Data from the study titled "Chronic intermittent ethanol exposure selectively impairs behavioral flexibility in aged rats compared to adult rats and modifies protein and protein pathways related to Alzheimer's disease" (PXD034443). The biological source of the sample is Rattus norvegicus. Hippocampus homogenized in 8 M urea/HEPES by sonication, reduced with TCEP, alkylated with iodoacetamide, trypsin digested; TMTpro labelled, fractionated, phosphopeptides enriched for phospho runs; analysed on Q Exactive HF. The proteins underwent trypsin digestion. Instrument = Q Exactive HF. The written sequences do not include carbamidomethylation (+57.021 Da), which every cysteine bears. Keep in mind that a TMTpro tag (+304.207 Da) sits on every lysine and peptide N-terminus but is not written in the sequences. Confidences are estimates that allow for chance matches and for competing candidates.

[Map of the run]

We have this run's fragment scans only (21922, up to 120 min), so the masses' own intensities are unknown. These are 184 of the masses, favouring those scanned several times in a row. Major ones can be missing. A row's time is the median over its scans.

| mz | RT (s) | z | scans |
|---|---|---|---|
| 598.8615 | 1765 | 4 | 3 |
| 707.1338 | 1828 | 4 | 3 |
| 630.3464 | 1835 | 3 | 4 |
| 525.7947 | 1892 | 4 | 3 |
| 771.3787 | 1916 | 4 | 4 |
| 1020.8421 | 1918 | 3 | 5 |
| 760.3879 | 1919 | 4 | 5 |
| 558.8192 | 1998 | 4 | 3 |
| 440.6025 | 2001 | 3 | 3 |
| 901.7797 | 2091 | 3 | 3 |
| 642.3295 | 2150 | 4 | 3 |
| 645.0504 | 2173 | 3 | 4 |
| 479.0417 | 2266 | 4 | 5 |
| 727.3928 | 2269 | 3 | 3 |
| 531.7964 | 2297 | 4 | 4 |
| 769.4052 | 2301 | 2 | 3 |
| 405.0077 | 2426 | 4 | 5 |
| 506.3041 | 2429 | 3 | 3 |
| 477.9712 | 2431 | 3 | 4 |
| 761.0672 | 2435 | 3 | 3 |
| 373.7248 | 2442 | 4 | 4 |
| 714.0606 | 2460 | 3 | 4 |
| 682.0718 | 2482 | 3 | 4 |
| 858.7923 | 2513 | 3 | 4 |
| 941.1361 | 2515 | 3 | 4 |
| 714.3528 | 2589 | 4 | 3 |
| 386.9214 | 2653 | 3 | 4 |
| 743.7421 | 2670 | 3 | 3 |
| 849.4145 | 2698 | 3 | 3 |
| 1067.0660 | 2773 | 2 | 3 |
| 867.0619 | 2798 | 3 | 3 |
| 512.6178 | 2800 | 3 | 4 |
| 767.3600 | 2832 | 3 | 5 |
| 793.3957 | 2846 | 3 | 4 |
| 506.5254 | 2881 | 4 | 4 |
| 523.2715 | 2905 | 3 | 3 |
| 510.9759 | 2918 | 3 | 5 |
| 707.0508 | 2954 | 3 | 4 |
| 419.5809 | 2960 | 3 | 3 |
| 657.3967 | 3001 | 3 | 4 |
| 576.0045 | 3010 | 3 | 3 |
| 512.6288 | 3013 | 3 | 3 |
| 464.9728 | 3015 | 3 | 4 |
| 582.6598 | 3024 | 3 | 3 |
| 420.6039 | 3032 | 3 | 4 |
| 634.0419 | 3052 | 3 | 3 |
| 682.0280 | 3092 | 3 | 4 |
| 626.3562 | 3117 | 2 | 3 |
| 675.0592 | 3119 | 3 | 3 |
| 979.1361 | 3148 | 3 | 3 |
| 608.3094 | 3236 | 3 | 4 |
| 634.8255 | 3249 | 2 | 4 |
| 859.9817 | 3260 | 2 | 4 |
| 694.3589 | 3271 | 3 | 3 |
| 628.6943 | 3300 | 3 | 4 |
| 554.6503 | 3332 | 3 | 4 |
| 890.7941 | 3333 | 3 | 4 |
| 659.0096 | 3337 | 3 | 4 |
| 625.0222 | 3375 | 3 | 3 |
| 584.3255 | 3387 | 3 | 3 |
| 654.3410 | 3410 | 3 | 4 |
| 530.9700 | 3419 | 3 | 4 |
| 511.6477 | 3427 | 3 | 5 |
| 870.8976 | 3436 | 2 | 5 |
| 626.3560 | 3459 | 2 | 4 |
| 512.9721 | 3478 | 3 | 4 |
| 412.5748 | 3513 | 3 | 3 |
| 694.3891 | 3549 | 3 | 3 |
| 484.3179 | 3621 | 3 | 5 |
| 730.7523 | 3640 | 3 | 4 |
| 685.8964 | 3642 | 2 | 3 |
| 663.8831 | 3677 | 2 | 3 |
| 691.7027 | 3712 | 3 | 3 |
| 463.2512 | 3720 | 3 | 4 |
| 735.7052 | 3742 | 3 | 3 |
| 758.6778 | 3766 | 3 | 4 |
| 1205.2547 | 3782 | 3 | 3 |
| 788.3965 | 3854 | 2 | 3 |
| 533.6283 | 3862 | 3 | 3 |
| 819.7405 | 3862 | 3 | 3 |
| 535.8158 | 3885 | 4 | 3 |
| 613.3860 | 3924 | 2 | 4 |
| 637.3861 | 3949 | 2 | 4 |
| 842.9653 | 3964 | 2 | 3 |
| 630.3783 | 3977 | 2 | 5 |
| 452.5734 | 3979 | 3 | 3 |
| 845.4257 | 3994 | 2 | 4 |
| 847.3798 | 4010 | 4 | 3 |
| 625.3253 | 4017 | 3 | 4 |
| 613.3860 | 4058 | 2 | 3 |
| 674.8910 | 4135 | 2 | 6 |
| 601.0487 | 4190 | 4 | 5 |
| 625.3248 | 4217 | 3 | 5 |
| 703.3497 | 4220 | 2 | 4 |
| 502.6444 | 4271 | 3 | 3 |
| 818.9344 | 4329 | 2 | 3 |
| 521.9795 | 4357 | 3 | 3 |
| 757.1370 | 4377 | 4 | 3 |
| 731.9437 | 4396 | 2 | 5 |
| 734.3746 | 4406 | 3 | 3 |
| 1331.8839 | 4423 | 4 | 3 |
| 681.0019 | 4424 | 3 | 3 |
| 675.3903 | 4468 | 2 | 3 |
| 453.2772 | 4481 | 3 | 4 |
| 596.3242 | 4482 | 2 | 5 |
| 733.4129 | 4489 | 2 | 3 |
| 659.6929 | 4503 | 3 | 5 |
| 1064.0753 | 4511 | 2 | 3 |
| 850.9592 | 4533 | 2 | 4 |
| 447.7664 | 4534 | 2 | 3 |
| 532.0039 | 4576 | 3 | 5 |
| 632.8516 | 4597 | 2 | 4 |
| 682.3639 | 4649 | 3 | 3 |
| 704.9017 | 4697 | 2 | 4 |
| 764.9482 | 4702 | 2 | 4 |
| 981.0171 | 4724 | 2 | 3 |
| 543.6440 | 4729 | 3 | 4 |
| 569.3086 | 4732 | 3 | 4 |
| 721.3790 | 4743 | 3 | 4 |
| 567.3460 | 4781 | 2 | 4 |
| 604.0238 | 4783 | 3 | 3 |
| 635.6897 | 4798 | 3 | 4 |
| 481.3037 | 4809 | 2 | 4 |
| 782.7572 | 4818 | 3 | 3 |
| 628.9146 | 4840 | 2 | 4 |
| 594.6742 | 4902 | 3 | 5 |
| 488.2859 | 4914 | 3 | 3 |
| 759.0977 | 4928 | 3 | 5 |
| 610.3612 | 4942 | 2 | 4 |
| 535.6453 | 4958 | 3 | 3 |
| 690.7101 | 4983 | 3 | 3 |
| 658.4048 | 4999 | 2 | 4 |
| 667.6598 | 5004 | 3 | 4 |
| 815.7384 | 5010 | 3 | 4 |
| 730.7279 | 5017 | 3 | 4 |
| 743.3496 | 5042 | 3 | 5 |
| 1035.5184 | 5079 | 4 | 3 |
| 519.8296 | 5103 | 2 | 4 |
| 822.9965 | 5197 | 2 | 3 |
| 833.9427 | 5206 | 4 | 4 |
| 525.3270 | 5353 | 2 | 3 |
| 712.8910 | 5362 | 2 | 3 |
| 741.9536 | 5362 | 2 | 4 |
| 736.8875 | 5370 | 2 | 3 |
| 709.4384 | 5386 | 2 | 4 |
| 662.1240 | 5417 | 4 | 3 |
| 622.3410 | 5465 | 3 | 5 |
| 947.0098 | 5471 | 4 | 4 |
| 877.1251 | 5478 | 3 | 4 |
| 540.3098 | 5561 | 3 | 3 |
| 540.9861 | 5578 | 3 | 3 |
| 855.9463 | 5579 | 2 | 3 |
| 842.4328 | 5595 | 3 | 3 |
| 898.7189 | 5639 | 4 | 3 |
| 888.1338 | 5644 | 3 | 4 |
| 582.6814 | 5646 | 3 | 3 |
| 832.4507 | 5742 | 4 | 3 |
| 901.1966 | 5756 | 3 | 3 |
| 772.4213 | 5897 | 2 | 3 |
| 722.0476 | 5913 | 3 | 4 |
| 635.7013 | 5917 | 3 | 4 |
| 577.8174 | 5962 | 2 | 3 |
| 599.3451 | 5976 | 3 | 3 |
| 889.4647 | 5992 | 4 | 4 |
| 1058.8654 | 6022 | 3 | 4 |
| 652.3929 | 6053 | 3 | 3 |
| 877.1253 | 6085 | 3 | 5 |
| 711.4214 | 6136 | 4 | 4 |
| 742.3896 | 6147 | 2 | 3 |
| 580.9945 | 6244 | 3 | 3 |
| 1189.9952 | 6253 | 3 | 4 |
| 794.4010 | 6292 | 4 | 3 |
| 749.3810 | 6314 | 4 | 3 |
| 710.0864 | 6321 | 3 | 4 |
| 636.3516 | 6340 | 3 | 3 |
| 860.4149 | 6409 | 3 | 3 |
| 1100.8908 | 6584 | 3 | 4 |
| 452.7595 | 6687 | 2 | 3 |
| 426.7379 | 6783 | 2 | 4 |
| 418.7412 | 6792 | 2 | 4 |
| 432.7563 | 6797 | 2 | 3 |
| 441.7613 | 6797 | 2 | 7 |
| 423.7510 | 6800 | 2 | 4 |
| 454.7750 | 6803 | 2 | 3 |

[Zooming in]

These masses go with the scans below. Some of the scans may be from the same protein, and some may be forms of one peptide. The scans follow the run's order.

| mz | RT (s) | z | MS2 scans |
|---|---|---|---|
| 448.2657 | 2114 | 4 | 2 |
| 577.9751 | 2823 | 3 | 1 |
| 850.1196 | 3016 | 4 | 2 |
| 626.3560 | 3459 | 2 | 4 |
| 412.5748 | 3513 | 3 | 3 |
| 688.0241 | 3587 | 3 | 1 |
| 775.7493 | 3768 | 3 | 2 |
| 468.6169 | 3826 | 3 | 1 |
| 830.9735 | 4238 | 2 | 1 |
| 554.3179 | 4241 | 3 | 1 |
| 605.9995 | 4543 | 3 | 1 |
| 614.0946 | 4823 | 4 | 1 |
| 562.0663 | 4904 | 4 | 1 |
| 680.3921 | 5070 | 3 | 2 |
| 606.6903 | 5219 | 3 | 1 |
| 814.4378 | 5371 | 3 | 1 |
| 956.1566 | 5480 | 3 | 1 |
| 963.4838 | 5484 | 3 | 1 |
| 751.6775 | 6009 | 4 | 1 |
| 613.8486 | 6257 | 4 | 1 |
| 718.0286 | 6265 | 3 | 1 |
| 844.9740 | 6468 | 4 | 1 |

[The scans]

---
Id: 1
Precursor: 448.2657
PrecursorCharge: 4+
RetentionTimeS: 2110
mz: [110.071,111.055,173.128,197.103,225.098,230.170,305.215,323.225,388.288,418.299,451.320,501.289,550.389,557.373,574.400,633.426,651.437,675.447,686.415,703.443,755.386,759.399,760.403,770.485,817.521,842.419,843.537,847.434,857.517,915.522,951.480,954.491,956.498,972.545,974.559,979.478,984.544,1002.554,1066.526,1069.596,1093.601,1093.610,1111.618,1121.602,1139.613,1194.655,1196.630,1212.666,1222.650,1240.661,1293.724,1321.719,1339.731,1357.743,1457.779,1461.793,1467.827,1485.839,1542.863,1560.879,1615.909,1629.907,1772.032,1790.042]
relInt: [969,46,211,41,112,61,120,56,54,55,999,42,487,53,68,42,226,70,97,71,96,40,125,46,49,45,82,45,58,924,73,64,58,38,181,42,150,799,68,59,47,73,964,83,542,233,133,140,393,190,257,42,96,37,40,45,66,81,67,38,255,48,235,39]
Peak assignments:
mz,ion
451.320,y1
110.071,Imm-H
1111.618,a7
915.522,b5
1002.554,b6
1139.613,b7
550.389,y2
1222.650,b8-H2O
651.437,y3
1240.661,b8
974.559,a6
984.544,b6-H2O
1212.666,a8
305.215,intact tag
225.098,internal-SH
686.415,b3-NH3
1339.731,b9
1121.602,b7-H2O
703.443,b3
675.447,a3
574.400,b2
1069.596,y7-H2O
857.517,y5-H2O
418.299,b1
557.373,b2-NH3
770.485,y4-H2O
633.426,y3-H2O
1321.719,b9-H2O
197.103,internal-SH-CO
1790.042,precursor
972.545,y6-H2O
Likeliest peptide: LREPDSHTVK, 99%
Protein: KIF-binding protein (Kifbp, Q4G074)

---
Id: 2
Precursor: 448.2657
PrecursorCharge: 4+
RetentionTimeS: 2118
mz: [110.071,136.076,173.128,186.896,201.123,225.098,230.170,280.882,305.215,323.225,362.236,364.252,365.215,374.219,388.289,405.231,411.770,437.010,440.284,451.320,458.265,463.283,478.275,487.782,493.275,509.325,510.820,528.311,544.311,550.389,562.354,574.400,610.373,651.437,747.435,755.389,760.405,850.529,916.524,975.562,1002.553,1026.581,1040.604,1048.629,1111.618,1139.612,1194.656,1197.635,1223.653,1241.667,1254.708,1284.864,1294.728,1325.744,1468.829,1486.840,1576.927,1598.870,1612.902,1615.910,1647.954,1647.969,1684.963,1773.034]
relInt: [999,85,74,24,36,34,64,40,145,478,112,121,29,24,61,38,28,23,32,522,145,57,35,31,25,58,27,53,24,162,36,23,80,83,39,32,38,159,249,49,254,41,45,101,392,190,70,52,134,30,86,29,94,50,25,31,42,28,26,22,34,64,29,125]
Same precursor as scan 1 and at about the same time. The peaks in common include that scan's b2, b6, b7, y1, y2 and y3.
Peak assignments:
mz,ion
110.071,Imm-H
451.320,y1
1111.618,a7
1002.553,b6
1139.612,b7
550.389,y2
305.215,intact tag
458.265,b5 2+
651.437,y3
173.128,internal-TV-CO
201.123,internal-TV
225.098,internal-SH
544.311,y7 2+
574.400,b2
Likeliest peptide: LREPDSHTVK, 99%
Protein: KIF-binding protein (Kifbp, Q4G074)

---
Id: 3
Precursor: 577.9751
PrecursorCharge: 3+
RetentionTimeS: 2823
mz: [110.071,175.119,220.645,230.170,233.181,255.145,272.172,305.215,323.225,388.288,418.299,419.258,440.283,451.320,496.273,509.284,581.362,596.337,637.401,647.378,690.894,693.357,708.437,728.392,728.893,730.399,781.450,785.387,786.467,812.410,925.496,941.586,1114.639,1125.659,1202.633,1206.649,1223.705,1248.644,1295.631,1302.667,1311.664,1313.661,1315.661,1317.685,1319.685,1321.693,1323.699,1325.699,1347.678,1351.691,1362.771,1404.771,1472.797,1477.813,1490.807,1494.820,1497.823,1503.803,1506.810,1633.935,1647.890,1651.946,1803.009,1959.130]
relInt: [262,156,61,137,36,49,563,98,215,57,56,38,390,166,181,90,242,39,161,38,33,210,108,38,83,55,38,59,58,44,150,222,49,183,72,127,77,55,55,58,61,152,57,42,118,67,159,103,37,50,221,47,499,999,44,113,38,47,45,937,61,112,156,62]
Peak assignments:
mz,ion
272.172,y2
941.586,y6-H3PO4
1362.771,b7-H3PO4
693.357,b3
1125.659,b4
175.119,y1
305.215,intact tag
509.284,y5-H3PO4
418.299,b1
255.145,y2-NH3
647.378,b6 2+
Likeliest peptide: LCDKPAS(+79.97)PR, 99%
Protein: Disks large homolog 2 (Dlg2, Q63622)

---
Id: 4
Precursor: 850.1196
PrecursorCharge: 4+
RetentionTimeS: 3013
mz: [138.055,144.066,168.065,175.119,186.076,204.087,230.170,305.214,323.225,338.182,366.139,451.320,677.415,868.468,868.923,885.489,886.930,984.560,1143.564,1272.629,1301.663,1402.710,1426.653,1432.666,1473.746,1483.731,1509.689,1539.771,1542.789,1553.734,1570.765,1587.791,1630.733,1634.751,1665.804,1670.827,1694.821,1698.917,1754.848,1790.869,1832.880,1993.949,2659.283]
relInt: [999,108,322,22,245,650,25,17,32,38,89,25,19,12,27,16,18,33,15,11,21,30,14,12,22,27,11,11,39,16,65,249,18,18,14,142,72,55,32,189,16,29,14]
Peak assignments: no ion series assigned
Likeliest peptide: not identified

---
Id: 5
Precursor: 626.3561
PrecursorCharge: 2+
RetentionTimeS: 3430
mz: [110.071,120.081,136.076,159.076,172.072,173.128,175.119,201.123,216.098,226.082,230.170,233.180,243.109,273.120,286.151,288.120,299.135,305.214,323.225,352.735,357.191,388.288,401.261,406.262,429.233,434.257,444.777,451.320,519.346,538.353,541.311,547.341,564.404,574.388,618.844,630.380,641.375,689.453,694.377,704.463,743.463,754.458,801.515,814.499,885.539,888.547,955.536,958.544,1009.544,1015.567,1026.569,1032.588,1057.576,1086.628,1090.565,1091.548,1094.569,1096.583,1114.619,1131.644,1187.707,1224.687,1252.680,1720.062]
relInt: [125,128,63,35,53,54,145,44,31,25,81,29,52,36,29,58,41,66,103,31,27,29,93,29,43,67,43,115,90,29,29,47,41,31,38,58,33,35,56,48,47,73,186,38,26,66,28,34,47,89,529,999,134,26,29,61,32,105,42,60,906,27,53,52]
Peak assignments:
mz,ion
175.119,y1
519.346,a2
754.458,y7-CH4SO
434.257,b1
305.214,intact tag
630.380,b3-CH4SO
694.377,b3
743.463,b4-CH4SO
547.341,b2
814.499,b5-CH4SO
641.375,y6-CH4SO
406.262,a1
541.311,y5-NH3
286.151,y2-NH3
357.191,y3-NH3
885.539,b6-CH4SO
Likeliest peptide: EIM(+15.99)IAAQR, 90%
Protein: Cytochrome c oxidase subunit 5B, mitochondrial (Cox5b, P12075)

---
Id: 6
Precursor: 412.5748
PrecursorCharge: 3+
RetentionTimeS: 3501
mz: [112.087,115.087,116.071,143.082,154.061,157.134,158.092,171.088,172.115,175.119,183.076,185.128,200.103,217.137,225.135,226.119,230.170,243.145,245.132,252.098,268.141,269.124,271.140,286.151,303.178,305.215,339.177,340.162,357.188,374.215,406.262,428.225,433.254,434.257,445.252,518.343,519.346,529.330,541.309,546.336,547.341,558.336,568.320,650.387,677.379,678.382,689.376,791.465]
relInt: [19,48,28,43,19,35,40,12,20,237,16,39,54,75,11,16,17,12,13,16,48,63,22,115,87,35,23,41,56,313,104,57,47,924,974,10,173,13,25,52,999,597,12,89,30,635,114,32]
Compared with scan 5, the neutral mass is about 16.00 Da lighter. The peaks in common include that scan's b1, b2 and y1. Moved by the same mass: that scan's b3 to 678.382.
Peak assignments:
mz,ion
547.341,b2
445.252,y4
434.257,b1
678.382,b3
558.336,y5
374.215,y3
175.119,y1
519.346,a2
286.151,y2-NH3
689.376,y6
406.262,a1
650.387,a3
303.178,y2
217.137,internal-IM-CO
428.225,y4-NH3
357.188,y3-NH3
200.103,internal-AQ
115.087,internal-AA-CO
143.082,internal-AA
158.092,y1-NH3
185.128,internal-IA
305.215,intact tag
157.134,internal-IA-CO
791.465,b4
541.309,y5-NH3
271.140,internal-AAQ
112.087,Imm-R-NH3
245.132,internal-IM
529.330,b2-H2O
Likeliest peptide: EIMIAAQR, 99%
Protein: Cytochrome c oxidase subunit 5B, mitochondrial (Cox5b, P12075)

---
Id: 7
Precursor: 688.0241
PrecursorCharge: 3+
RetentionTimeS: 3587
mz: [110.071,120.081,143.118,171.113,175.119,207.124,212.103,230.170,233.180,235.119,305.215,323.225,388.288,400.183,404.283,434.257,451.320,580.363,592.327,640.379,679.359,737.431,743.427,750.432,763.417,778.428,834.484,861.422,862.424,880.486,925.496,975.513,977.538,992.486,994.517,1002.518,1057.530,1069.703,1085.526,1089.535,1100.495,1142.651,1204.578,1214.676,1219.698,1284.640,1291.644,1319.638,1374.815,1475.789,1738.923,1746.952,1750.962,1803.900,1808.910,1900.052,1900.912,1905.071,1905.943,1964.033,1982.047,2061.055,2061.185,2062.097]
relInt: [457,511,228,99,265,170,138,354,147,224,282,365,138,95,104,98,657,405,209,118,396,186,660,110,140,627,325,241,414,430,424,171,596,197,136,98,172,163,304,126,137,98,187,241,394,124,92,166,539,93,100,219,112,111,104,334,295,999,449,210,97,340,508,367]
Peak assignments:
mz,ion
743.427,y3
451.320,y1
778.428,b5
977.538,y5
120.081,Imm-F
110.071,Imm-H
880.486,y4
925.496,b6
580.363,y2
679.359,b4
1085.526,b7
305.215,intact tag
592.327,b3
1057.530,a7
1319.638,b9
1284.640,y7
750.432,a5
1291.644,a9
Likeliest peptide: TADSVFCPHYEK, 99%
Protein: Ephrin-B2 (Efnb2, A6IWT6)

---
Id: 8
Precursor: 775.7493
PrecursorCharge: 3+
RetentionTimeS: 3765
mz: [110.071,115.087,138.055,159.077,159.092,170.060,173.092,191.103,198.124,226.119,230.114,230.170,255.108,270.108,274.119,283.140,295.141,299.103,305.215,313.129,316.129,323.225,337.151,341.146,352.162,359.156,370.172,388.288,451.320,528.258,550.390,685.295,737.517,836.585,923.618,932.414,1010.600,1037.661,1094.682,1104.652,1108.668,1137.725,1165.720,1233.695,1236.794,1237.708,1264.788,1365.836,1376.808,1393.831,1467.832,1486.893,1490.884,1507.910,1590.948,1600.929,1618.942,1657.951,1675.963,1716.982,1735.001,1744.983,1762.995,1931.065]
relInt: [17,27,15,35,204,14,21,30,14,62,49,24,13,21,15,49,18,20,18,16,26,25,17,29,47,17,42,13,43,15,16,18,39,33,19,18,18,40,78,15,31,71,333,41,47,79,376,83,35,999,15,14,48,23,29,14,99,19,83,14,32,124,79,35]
Peak assignments:
mz,ion
1393.831,b8
1264.788,b7
1165.720,b6
159.092,Imm-W
1744.983,b12-H2O
1618.942,b10
1675.963,b11
1365.836,a8
1762.995,b12
1094.682,b5
1137.725,a6
226.119,internal-PQ
283.140,internal-PQG
230.114,y3-H2O
1490.884,b9
1236.794,a7
370.172,internal-PQGS
1037.661,b4
737.517,b1
159.077,internal-GT
1376.808,b8-NH3
1931.065,b13-H2O
836.585,b2
1735.001,a12
191.103,y2
1590.948,a10
316.129,internal-WE
173.092,y2-H2O
923.618,b3
1657.951,b11-H2O
305.215,intact tag
685.295,internal-PQGSWE
932.414,y9
359.156,y4-H2O
274.119,internal-SW
1600.929,b10-H2O
198.124,internal-PQ-CO
Likeliest peptide: KVSNGAVEPQGSWEGTA, 99%
Protein: Protein GPR107 (Gpr107, D3ZWZ9)

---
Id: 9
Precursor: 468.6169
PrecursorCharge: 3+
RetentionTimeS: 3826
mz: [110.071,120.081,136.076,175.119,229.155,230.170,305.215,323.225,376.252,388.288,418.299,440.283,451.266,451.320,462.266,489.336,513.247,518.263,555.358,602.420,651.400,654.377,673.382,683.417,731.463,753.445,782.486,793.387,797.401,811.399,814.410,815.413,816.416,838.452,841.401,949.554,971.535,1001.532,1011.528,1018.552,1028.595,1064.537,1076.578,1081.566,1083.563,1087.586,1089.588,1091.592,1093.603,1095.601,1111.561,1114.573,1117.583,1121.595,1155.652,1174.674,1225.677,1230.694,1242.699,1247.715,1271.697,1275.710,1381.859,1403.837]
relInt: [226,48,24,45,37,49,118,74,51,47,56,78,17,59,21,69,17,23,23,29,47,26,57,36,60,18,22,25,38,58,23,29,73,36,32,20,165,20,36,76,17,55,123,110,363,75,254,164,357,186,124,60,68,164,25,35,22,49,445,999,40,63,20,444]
Peak assignments:
mz,ion
1403.837,precursor
305.215,intact tag
489.336,b2
451.320,y1
376.252,b1
651.400,y3
602.420,b3
753.445,b4
1028.595,y6
Likeliest peptide: ALIEAEK plus a sodium ion in place of a proton (+21.982 Da), site not determined, 20%; or ALLEAEK and a sodium ion in place of a proton (+21.982 Da), position not fixed by the fragments, 20%
These differ only by I and L, which have the same mass.
Protein: Erlin-2 (Erlin2, B5DEH2), if the peptide is right

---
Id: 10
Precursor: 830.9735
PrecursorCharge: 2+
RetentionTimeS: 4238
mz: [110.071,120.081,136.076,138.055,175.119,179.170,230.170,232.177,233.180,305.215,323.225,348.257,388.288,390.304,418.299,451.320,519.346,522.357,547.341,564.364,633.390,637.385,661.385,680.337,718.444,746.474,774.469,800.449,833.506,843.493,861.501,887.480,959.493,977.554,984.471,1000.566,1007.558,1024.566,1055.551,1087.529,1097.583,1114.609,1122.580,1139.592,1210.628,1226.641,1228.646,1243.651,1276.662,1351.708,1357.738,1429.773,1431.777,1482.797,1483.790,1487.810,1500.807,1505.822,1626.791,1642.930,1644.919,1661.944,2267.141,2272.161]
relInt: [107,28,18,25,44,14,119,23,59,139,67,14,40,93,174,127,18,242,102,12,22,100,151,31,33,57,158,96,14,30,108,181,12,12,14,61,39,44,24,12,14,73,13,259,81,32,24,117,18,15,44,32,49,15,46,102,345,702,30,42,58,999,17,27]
Peak assignments:
mz,ion
1139.592,b7
522.357,y2
887.480,y5
418.299,b1
774.469,b4
661.385,b3
305.215,intact tag
451.320,y1
1243.651,y8
861.501,b5
547.341,b2
637.385,y3
800.449,y4
390.304,a1
1210.628,b8
1114.609,y7
1000.566,y6
746.474,a4
1024.566,b6
843.493,b5-H2O
633.390,a3
136.076,Imm-Y
519.346,a2
1097.583,y7-NH3
833.506,a5
Likeliest peptide: IENLSYDAK, 99%
Protein: Sacsin (Sacs, D4A1D3)

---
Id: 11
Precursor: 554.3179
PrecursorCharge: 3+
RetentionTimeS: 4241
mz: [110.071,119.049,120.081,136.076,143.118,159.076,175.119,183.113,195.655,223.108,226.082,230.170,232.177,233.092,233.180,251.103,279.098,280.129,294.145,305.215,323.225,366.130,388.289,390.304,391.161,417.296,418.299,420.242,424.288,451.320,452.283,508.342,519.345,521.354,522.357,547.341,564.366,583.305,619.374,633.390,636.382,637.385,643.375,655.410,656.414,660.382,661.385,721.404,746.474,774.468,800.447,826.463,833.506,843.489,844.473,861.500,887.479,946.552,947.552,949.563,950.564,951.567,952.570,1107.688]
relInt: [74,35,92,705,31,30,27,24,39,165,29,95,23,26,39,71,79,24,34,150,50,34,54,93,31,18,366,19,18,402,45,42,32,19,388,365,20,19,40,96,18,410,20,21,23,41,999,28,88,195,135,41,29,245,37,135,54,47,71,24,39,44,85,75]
The same neutral mass as scan 10, in a different charge state and at about the same time. Shared peaks include that scan's b3, b4, b5, y1, y2, y3, y4 and y5.
Peak assignments:
mz,ion
661.385,b3
136.076,Imm-Y
637.385,y3
451.320,y1
522.357,y2
418.299,b1
547.341,b2
843.489,b5-H2O
774.468,b4
223.108,internal-SY-CO
305.215,intact tag
800.447,y4
861.500,b5
633.390,a3
390.304,a1
746.474,a4
279.098,internal-YD
251.103,internal-SY
887.479,y5
619.374,y3-H2O
844.473,b5-NH3
366.130,internal-SYD
519.345,a2
833.506,a5
233.092,internal-SY-H2O
643.375,b3-H2O
Likeliest peptide: IENLSYDAK, 99%
Protein: Sacsin (Sacs, D4A1D3)

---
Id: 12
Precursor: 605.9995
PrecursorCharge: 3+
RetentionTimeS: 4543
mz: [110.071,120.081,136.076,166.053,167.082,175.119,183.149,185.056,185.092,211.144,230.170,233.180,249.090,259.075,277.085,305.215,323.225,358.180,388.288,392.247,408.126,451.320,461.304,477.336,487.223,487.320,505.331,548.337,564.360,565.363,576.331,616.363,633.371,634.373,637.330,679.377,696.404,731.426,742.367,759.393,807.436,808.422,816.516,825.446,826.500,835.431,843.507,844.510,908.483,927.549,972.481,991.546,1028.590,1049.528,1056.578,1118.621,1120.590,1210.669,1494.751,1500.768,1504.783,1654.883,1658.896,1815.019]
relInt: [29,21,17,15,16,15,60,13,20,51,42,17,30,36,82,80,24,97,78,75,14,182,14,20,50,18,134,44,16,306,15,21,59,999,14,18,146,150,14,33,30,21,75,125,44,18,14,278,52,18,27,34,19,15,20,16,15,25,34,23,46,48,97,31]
Peak assignments:
mz,ion
634.373,b3
565.363,y2
844.510,b5
451.320,y1
731.426,b4
696.404,y3
505.331,b2
825.446,y4
358.180,internal-PLM(+15.99)
277.085,internal-M(+15.99)E
305.215,intact tag
392.247,b1
816.516,a5
183.149,internal-PL-CO
908.483,y5-CH4SO
211.144,internal-PL
487.223,internal-EPLM(+15.99)
548.337,y2-NH3
826.500,b5-H2O
259.075,internal-M(+15.99)E-H2O
991.546,b6
249.090,internal-M(+15.99)E-CO
807.436,y4-H2O
972.481,y5
616.363,b3-H2O
808.422,y4-NH3
477.336,a2
927.549,b6-CH4SO
679.377,y3-NH3
487.320,b2-H2O
1118.621,y7-CH4SO
1120.590,b7
408.126,internal-M(+15.99)EM
Likeliest peptide: SLEPLM(+15.99)EMNK, 99%
Protein: Disks large homolog 2 (Dlg2, Q63622)

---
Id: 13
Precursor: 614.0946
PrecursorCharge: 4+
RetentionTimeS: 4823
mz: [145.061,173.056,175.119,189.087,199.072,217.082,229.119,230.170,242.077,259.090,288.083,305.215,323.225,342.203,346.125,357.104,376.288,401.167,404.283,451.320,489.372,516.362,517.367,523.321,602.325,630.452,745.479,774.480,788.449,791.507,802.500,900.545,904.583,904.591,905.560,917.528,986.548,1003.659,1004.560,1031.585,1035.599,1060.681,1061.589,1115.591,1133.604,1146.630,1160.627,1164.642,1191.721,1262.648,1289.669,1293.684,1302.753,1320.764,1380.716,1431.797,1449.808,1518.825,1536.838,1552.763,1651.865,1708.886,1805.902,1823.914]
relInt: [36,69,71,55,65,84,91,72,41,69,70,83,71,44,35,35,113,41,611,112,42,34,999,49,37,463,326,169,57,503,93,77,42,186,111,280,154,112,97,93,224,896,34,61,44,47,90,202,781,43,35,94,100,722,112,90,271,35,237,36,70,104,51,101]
Peak assignments:
mz,ion
517.367,b2
1060.681,y7
1191.721,y8
1320.764,y9
404.283,b1
791.507,y4
630.452,b3
745.479,b4
917.528,b6
1449.808,y10
1536.838,y11
904.591,y5
774.480,y4-NH3
986.548,b7-H2O
376.288,a1
1003.659,y6
1708.886,y13
1823.914,y14
1302.753,y9-H2O
1004.560,b7
802.500,b5
229.119,internal-LD
1431.797,y10-H2O
217.082,internal-SE
305.215,intact tag
175.119,y1
288.083,internal-DGD
1651.865,y12
173.056,internal-DG
199.072,internal-SE-H2O
1115.591,b8-H2O
189.087,internal-SE-CO
1805.902,y14-H2O
342.203,internal-ILD
1133.604,b8
1262.648,b9
489.372,a2
401.167,internal-LDGD
145.061,internal-DG-CO
1518.825,y11-H2O
346.125,internal-SEE
Likeliest peptide: VILDGDSEEMGVIPSKR, 99%
Protein: Disks large homolog 2 (Dlg2, Q63622)

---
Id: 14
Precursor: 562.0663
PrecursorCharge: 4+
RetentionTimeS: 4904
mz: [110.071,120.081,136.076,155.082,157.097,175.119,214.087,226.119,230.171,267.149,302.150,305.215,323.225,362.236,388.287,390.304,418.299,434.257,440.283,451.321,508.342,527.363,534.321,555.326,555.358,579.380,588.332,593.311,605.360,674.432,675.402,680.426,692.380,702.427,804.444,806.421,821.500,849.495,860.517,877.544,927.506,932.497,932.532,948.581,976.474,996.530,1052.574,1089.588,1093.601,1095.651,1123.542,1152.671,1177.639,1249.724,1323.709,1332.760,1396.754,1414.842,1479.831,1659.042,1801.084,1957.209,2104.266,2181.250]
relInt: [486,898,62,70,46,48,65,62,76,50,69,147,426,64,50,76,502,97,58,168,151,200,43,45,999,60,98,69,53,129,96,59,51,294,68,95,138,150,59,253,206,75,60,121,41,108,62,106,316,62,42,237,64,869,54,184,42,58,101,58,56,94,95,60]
Peak assignments:
mz,ion
120.081,Imm-F
451.321,y1
508.342,y2
305.215,intact tag
434.257,b1
675.402,b3
932.497,b5
804.444,b4
1052.574,y7
579.380,y3
680.426,y4
534.321,a2
Likeliest peptide: EQIEQFIPQM(+15.99)TAGK at M+1, 85%
Protein: Long-chain specific acyl-CoA dehydrogenase, mitochondrial (Acadl, P15650)

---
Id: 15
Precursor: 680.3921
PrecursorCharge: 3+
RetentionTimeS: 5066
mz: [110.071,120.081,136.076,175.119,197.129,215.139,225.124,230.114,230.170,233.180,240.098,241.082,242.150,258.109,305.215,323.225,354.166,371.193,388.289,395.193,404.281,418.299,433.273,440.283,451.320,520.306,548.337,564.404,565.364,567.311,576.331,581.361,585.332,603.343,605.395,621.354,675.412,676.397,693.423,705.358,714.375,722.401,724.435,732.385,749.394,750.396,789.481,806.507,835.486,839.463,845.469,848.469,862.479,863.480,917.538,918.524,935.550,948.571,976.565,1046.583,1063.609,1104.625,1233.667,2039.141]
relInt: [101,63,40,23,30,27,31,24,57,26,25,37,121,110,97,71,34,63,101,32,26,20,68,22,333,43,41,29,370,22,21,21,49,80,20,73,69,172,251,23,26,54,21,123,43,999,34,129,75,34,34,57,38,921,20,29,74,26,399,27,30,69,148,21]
Peak assignments:
mz,ion
750.396,b4
863.480,b5
976.565,b6
565.364,y2
451.320,y1
693.423,y3
676.397,y3-NH3
1233.667,b8
806.507,y4
732.385,b4-H2O
242.150,internal-LQ
258.109,internal-QE
305.215,intact tag
603.343,b3-H2O
835.486,a5
935.550,y5
621.354,b3
1104.625,b7
675.412,y3-H2O
433.273,b1
371.193,internal-LQE
722.401,a4
520.306,b2
548.337,y2-NH3
789.481,y4-NH3
845.469,b5-H2O
1063.609,y6
918.524,y5-NH3
1046.583,y6-NH3
948.571,a6
240.098,internal-QE-H2O
230.114,internal-QE-CO
917.538,y5-H2O
Likeliest peptide: QSTEILQELQNK, 99%
Protein: Endophilin-A3 (Sh3gl3, O35180)

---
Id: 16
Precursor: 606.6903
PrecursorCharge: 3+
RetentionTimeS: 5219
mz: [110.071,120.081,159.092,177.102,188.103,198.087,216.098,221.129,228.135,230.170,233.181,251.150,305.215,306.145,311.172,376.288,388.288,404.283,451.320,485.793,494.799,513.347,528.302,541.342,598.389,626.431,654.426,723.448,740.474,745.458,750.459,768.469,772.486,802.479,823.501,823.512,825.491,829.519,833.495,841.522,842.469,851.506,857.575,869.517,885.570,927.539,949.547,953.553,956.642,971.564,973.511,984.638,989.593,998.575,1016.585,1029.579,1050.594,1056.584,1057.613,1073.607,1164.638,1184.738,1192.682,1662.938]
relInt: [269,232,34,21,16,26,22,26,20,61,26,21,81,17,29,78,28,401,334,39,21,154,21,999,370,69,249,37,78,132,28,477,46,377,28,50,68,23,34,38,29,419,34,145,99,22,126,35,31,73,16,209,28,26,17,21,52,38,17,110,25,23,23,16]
Peak assignments:
mz,ion
541.342,b2
768.469,b4
851.506,b5-H2O
404.283,b1
802.479,y4
598.389,y2
451.320,y1
110.071,Imm-H
654.426,b3
120.081,Imm-F
513.347,a2
869.517,b5
745.458,y3
949.547,y5
1073.607,b7
305.215,intact tag
740.474,a4
376.288,a1
626.431,a3
1050.594,y6
841.522,a5
1056.584,b7-NH3
750.459,b4-H2O
998.575,b6-H2O
198.087,internal-NT-H2O
1164.638,y7
216.098,internal-NT
251.150,internal-HL
528.302,b7-H2O 2+
228.135,internal-LN
1016.585,b6
306.145,internal-TFG
188.103,internal-NT-CO
Likeliest peptide: VHLNTFGFFK, 99%
Protein: Protein GPR107 (Gpr107, D3ZWZ9)

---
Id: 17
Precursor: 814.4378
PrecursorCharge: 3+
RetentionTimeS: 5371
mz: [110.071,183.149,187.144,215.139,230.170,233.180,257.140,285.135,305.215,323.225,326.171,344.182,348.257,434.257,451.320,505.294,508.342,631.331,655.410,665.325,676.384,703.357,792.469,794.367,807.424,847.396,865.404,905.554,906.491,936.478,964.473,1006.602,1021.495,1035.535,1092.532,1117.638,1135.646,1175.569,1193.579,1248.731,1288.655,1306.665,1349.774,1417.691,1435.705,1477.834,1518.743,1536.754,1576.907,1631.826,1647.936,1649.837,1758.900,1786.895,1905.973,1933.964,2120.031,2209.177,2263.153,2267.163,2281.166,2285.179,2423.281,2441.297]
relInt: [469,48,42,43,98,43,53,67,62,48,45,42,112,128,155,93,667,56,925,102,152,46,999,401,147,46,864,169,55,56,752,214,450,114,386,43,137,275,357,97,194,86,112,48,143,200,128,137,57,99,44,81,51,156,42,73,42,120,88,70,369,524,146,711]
Peak assignments:
mz,ion
792.469,y4
655.410,y3
865.404,b5
964.473,b6
2441.297,precursor
508.342,y2
110.071,Imm-H
1021.495,b7
794.367,b4
1092.532,b8
1193.579,b9
1175.569,b9-H2O
1006.602,y6
1477.834,y11
1288.655,b10-H2O
905.554,y5
1786.895,b14
451.320,y1
1435.705,b11
1536.754,b12
1135.646,y7
434.257,b1
1518.743,b12-H2O
1349.774,y9
665.325,b3
1631.826,b13-H2O
1248.731,y8
505.294,b2
1306.665,b10
1649.837,b13
1933.964,b15
285.135,internal-HF
305.215,intact tag
1576.907,y12
936.478,a6
257.140,internal-HF-CO
1758.900,a14
1417.691,b11-H2O
847.396,b5-H2O
326.171,internal-TLE-H2O
1647.936,y13
215.139,internal-TL
1117.638,y7-H2O
344.182,internal-TLE
1905.973,a15
187.144,internal-TL-CO
Likeliest peptide: EACEAVGATLETLHFGK, 99%
Protein: mitogen-activated protein kinase kinase kinase (Map3k5, A0A8I6AEL0)

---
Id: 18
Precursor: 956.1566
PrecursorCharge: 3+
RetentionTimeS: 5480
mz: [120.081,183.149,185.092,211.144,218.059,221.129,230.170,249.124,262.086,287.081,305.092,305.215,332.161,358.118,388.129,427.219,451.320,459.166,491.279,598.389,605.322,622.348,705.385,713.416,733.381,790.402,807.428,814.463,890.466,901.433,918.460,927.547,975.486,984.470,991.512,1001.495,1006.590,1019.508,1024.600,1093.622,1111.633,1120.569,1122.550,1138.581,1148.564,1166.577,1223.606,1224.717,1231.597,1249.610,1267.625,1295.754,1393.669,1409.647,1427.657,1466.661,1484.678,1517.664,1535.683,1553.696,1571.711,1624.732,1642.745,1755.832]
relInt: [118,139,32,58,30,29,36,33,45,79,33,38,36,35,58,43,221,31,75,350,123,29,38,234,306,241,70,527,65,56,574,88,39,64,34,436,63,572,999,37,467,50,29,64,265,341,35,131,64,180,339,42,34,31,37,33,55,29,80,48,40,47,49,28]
Peak assignments:
mz,ion
1024.600,y6
918.460,b6
1019.508,b7
814.463,y4
1111.633,y7
1001.495,b7-H2O
598.389,y2
1166.577,b8
1267.625,b9
733.381,b4
1148.564,b8-H2O
790.402,b5
713.416,y3
451.320,y1
1249.610,b9-H2O
183.149,internal-PI-CO
1224.717,y8
605.322,b3
120.081,Imm-F
927.547,y5
287.081,internal-CGS-H2O
491.279,b2
890.466,a6
1138.581,a8
1006.590,y6-H2O
211.144,internal-PI
901.433,b6-NH3
1484.678,b11
1642.745,b13
1553.696,b12-H2O
1624.732,b13-H2O
262.086,internal-TC
427.219,internal-PITD
1295.754,y9
1571.711,b12
305.215,intact tag
705.385,a4
1093.622,y7-H2O
1427.657,b10
991.512,a7
249.124,internal-TF
305.092,internal-CGS
1466.661,b11-H2O
185.092,internal-SP
1409.647,b10-H2O
218.059,internal-CG
221.129,internal-TF-CO
1755.832,b14
Likeliest peptide: GENQGQTFTCGSALSPITDFK, 99%
Protein: A-type potassium channel modulatory protein DPP6 (Dpp6, P46101)

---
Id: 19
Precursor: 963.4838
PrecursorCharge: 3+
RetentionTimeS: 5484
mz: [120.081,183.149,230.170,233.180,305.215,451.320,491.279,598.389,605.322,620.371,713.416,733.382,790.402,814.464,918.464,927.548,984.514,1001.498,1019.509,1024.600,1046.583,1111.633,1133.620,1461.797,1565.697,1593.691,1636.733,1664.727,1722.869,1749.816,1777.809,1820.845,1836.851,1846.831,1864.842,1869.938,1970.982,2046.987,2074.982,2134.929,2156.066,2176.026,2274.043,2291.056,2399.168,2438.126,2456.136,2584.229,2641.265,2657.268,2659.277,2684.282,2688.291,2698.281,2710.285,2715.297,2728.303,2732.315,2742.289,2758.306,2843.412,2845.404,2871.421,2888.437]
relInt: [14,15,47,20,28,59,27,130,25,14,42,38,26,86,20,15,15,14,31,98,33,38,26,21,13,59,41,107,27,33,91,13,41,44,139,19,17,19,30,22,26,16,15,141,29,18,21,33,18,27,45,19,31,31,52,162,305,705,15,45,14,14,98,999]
Peak assignments: no ion series assigned
Likeliest peptide: unassigned

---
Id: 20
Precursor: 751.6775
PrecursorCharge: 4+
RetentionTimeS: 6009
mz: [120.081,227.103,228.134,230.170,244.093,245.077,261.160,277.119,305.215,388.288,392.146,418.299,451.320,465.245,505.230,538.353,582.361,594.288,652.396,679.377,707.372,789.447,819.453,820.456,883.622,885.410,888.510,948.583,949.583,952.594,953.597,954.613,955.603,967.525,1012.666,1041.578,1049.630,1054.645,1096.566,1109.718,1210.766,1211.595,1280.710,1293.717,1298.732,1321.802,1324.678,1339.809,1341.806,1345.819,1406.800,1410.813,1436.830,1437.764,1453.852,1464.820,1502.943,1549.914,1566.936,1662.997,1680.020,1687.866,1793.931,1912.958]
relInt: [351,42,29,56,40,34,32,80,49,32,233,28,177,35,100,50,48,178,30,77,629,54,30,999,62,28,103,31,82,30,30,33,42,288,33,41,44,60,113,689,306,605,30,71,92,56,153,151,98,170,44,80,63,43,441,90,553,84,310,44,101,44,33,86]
Peak assignments:
mz,ion
820.456,b4
1109.718,y4
707.372,b3
1211.595,b7
1453.852,y7
120.081,Imm-F
1566.936,y8
1210.766,y5
967.525,b5
392.146,internal-FED
594.288,b2
451.320,y1
1324.678,b8
1339.809,y6
1096.566,b6
1680.020,y9
505.230,internal-LFED
1549.914,y8-NH3
277.119,internal-FE
679.377,a3
1436.830,y7-NH3
883.622,y2
1321.802,y6-H2O
305.215,intact tag
1662.997,y9-NH3
1437.764,b9
227.103,internal-PE
244.093,internal-NE
465.245,b1
245.077,internal-ED
1793.931,b12
1012.666,y3
261.160,internal-LF
228.134,internal-LN
Likeliest peptide: CEILFEDLLLNETPEKK, 99%
Protein: Protein odr-4 homolog (Odr4, A0A8I6AVP7)

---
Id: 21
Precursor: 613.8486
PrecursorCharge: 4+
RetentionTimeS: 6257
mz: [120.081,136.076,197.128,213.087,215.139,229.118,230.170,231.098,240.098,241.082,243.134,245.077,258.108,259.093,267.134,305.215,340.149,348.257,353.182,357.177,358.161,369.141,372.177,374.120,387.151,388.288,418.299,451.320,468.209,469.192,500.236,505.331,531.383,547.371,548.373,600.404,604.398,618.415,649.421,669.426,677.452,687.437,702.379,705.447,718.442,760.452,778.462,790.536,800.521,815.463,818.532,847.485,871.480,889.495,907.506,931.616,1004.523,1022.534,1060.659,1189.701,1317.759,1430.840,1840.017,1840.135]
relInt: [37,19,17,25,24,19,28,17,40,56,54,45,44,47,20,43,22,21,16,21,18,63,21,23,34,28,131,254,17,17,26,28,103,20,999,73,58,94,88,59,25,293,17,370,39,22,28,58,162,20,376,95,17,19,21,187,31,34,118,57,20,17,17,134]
Peak assignments:
mz,ion
548.373,y2
818.532,b5
705.447,b4
687.437,b4-H2O
451.320,y1
931.616,b6
800.521,b5-H2O
418.299,b1
1060.659,b7
531.383,b2
618.415,b3
649.421,y3
600.404,b3-H2O
369.141,internal-EEQ-H2O
790.536,a5
1189.701,b8
241.082,internal-EE-H2O
243.134,internal-LE
259.093,internal-EE
245.077,internal-DE
258.108,internal-EQ
305.215,intact tag
240.098,internal-EQ-H2O
387.151,internal-EEQ
1022.534,y6
1004.523,y6-H2O
778.462,y4
500.236,internal-LEEQ
677.452,a4
213.087,internal-ET-H2O
215.139,internal-LE-CO
374.120,internal-DEE
760.452,y4-H2O
340.149,internal-LDE-H2O
357.177,internal-QLD
907.506,y5
372.177,internal-LEE
1317.759,b9
229.118,internal-LD
889.495,y5-H2O
358.161,internal-LDE
1430.840,b10
231.098,internal-ET
Likeliest peptide: LLSSILEEQLDEETPK, 99%
Protein: Sacsin (Sacs, D4A1D3)

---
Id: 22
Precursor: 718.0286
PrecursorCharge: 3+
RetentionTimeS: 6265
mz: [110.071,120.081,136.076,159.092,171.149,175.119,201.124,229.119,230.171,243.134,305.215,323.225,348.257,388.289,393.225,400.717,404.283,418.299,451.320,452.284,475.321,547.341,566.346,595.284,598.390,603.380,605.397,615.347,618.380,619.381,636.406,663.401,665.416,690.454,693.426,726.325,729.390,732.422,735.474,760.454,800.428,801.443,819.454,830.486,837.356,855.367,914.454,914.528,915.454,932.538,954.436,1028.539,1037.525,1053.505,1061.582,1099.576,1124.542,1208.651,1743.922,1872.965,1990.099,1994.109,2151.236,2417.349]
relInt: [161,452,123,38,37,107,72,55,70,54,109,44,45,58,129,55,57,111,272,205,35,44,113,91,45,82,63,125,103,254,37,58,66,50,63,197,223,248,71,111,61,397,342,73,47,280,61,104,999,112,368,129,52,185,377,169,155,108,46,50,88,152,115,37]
Peak assignments:
mz,ion
915.454,b5
120.081,Imm-F
954.436,y8
855.367,y7
729.390,b3
452.284,b1
726.325,y6
1053.505,y9
1099.576,b7
1124.542,y10
1028.539,b6
393.225,y3
615.347,b2
136.076,Imm-Y
305.215,intact tag
175.119,y1
595.284,y5
201.124,internal-DI-CO
800.428,b4
229.119,internal-DI
837.356,y7-H2O
Likeliest peptide: FYNADIAVVEMSDAFR, 99%
Protein: mitogen-activated protein kinase kinase kinase (Map3k5, A0A8I6AEL0)

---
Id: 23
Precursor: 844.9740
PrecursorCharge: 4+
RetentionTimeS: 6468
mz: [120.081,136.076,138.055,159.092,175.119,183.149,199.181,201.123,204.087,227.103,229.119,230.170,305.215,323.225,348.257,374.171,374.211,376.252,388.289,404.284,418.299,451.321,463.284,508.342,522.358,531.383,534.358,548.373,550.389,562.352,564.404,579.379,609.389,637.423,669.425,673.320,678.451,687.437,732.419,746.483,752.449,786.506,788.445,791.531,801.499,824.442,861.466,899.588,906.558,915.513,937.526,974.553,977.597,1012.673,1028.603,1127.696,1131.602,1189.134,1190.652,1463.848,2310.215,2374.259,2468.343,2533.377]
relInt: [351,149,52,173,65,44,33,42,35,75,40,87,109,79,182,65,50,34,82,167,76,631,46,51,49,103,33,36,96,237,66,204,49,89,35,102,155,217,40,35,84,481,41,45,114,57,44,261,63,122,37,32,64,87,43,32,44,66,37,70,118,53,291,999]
Peak assignments:
mz,ion
451.321,y1
786.506,b5
120.081,Imm-F
899.588,b6
562.352,y2-NH3
687.437,b4
579.379,y2
404.284,b1
678.451,y3
305.215,intact tag
673.320,internal-PEFLAD
1012.673,b7
227.103,internal-PE
1463.848,y10
374.171,internal-PEF
977.597,y6
906.558,y5
791.531,y4
201.123,internal-LD-CO
229.119,internal-LD
669.425,b4-H2O
1127.696,b8
Likeliest peptide: VPSVVILDDETEAQLPEFLADIVQK, 99%
Protein: Sacsin (Sacs, D4A1D3)

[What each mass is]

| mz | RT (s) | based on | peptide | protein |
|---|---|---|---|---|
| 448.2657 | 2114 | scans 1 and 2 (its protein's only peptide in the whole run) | LREPDSHTVK | Kifbp (rests on one peptide) |
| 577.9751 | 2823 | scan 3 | LCDKPAS(+79.97)PR | Dlg2 |
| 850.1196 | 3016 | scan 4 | not assigned | - |
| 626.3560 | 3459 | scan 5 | EIM(+15.99)IAAQR | Cox5b |
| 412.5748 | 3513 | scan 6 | EIMIAAQR | Cox5b |
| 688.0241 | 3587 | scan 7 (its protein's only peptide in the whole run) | TADSVFCPHYEK | Efnb2 (rests on one peptide) |
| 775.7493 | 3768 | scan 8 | KVSNGAVEPQGSWEGTA | Gpr107 |
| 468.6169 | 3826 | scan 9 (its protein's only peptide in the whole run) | ALIEAEK with a sodium ion in place of a proton (+21.982 Da); the site is not settled (only a guess) | Erlin2, if the peptide is right (rests on one peptide) |
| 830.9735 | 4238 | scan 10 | IENLSYDAK | Sacs |
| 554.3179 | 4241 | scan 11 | IENLSYDAK | Sacs |
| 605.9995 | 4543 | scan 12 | SLEPLM(+15.99)EMNK | Dlg2 |
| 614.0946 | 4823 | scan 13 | VILDGDSEEMGVIPSKR | Dlg2 |
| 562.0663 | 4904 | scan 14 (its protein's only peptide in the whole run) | EQIEQFIPQM(+15.99)TAGK at M+1 | Acadl (rests on one peptide) |
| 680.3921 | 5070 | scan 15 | QSTEILQELQNK | Sh3gl3 |
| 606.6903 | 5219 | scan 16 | VHLNTFGFFK | Gpr107 |
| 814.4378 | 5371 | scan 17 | EACEAVGATLETLHFGK | Map3k5 |
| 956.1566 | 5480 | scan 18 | GENQGQTFTCGSALSPITDFK | Dpp6 |
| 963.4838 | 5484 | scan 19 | not assigned | - |
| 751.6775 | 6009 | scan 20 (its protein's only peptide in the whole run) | CEILFEDLLLNETPEKK | Odr4 (rests on one peptide) |
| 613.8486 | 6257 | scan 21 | LLSSILEEQLDEETPK | Sacs |
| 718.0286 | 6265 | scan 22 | FYNADIAVVEMSDAFR | Map3k5 |
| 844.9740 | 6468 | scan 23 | VPSVVILDDETEAQLPEFLADIVQK | Sacs |

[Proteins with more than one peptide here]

- Scans 3, 12 and 13: 3 peptides of Disks large homolog 2 (Dlg2, Q63622). These scans cover residues 354-362, 584-600 and 782-791 of its 852 residues.
- Scans 8 and 16: 2 peptides of Protein GPR107 (Gpr107, D3ZWZ9). These scans cover residues 48-57 and 535-551 of its 551 residues.
- Scans 10, 11, 21 and 23: 3 peptides of Sacsin (Sacs, D4A1D3). These scans cover residues 832-856, 3495-3503 and 3983-3998 of its 4590 residues.
- Scans 17 and 22: 2 peptides of mitogen-activated protein kinase kinase kinase (Map3k5, A0A8I6AEL0). These scans cover residues 125-141 and 153-168 of its 1381 residues.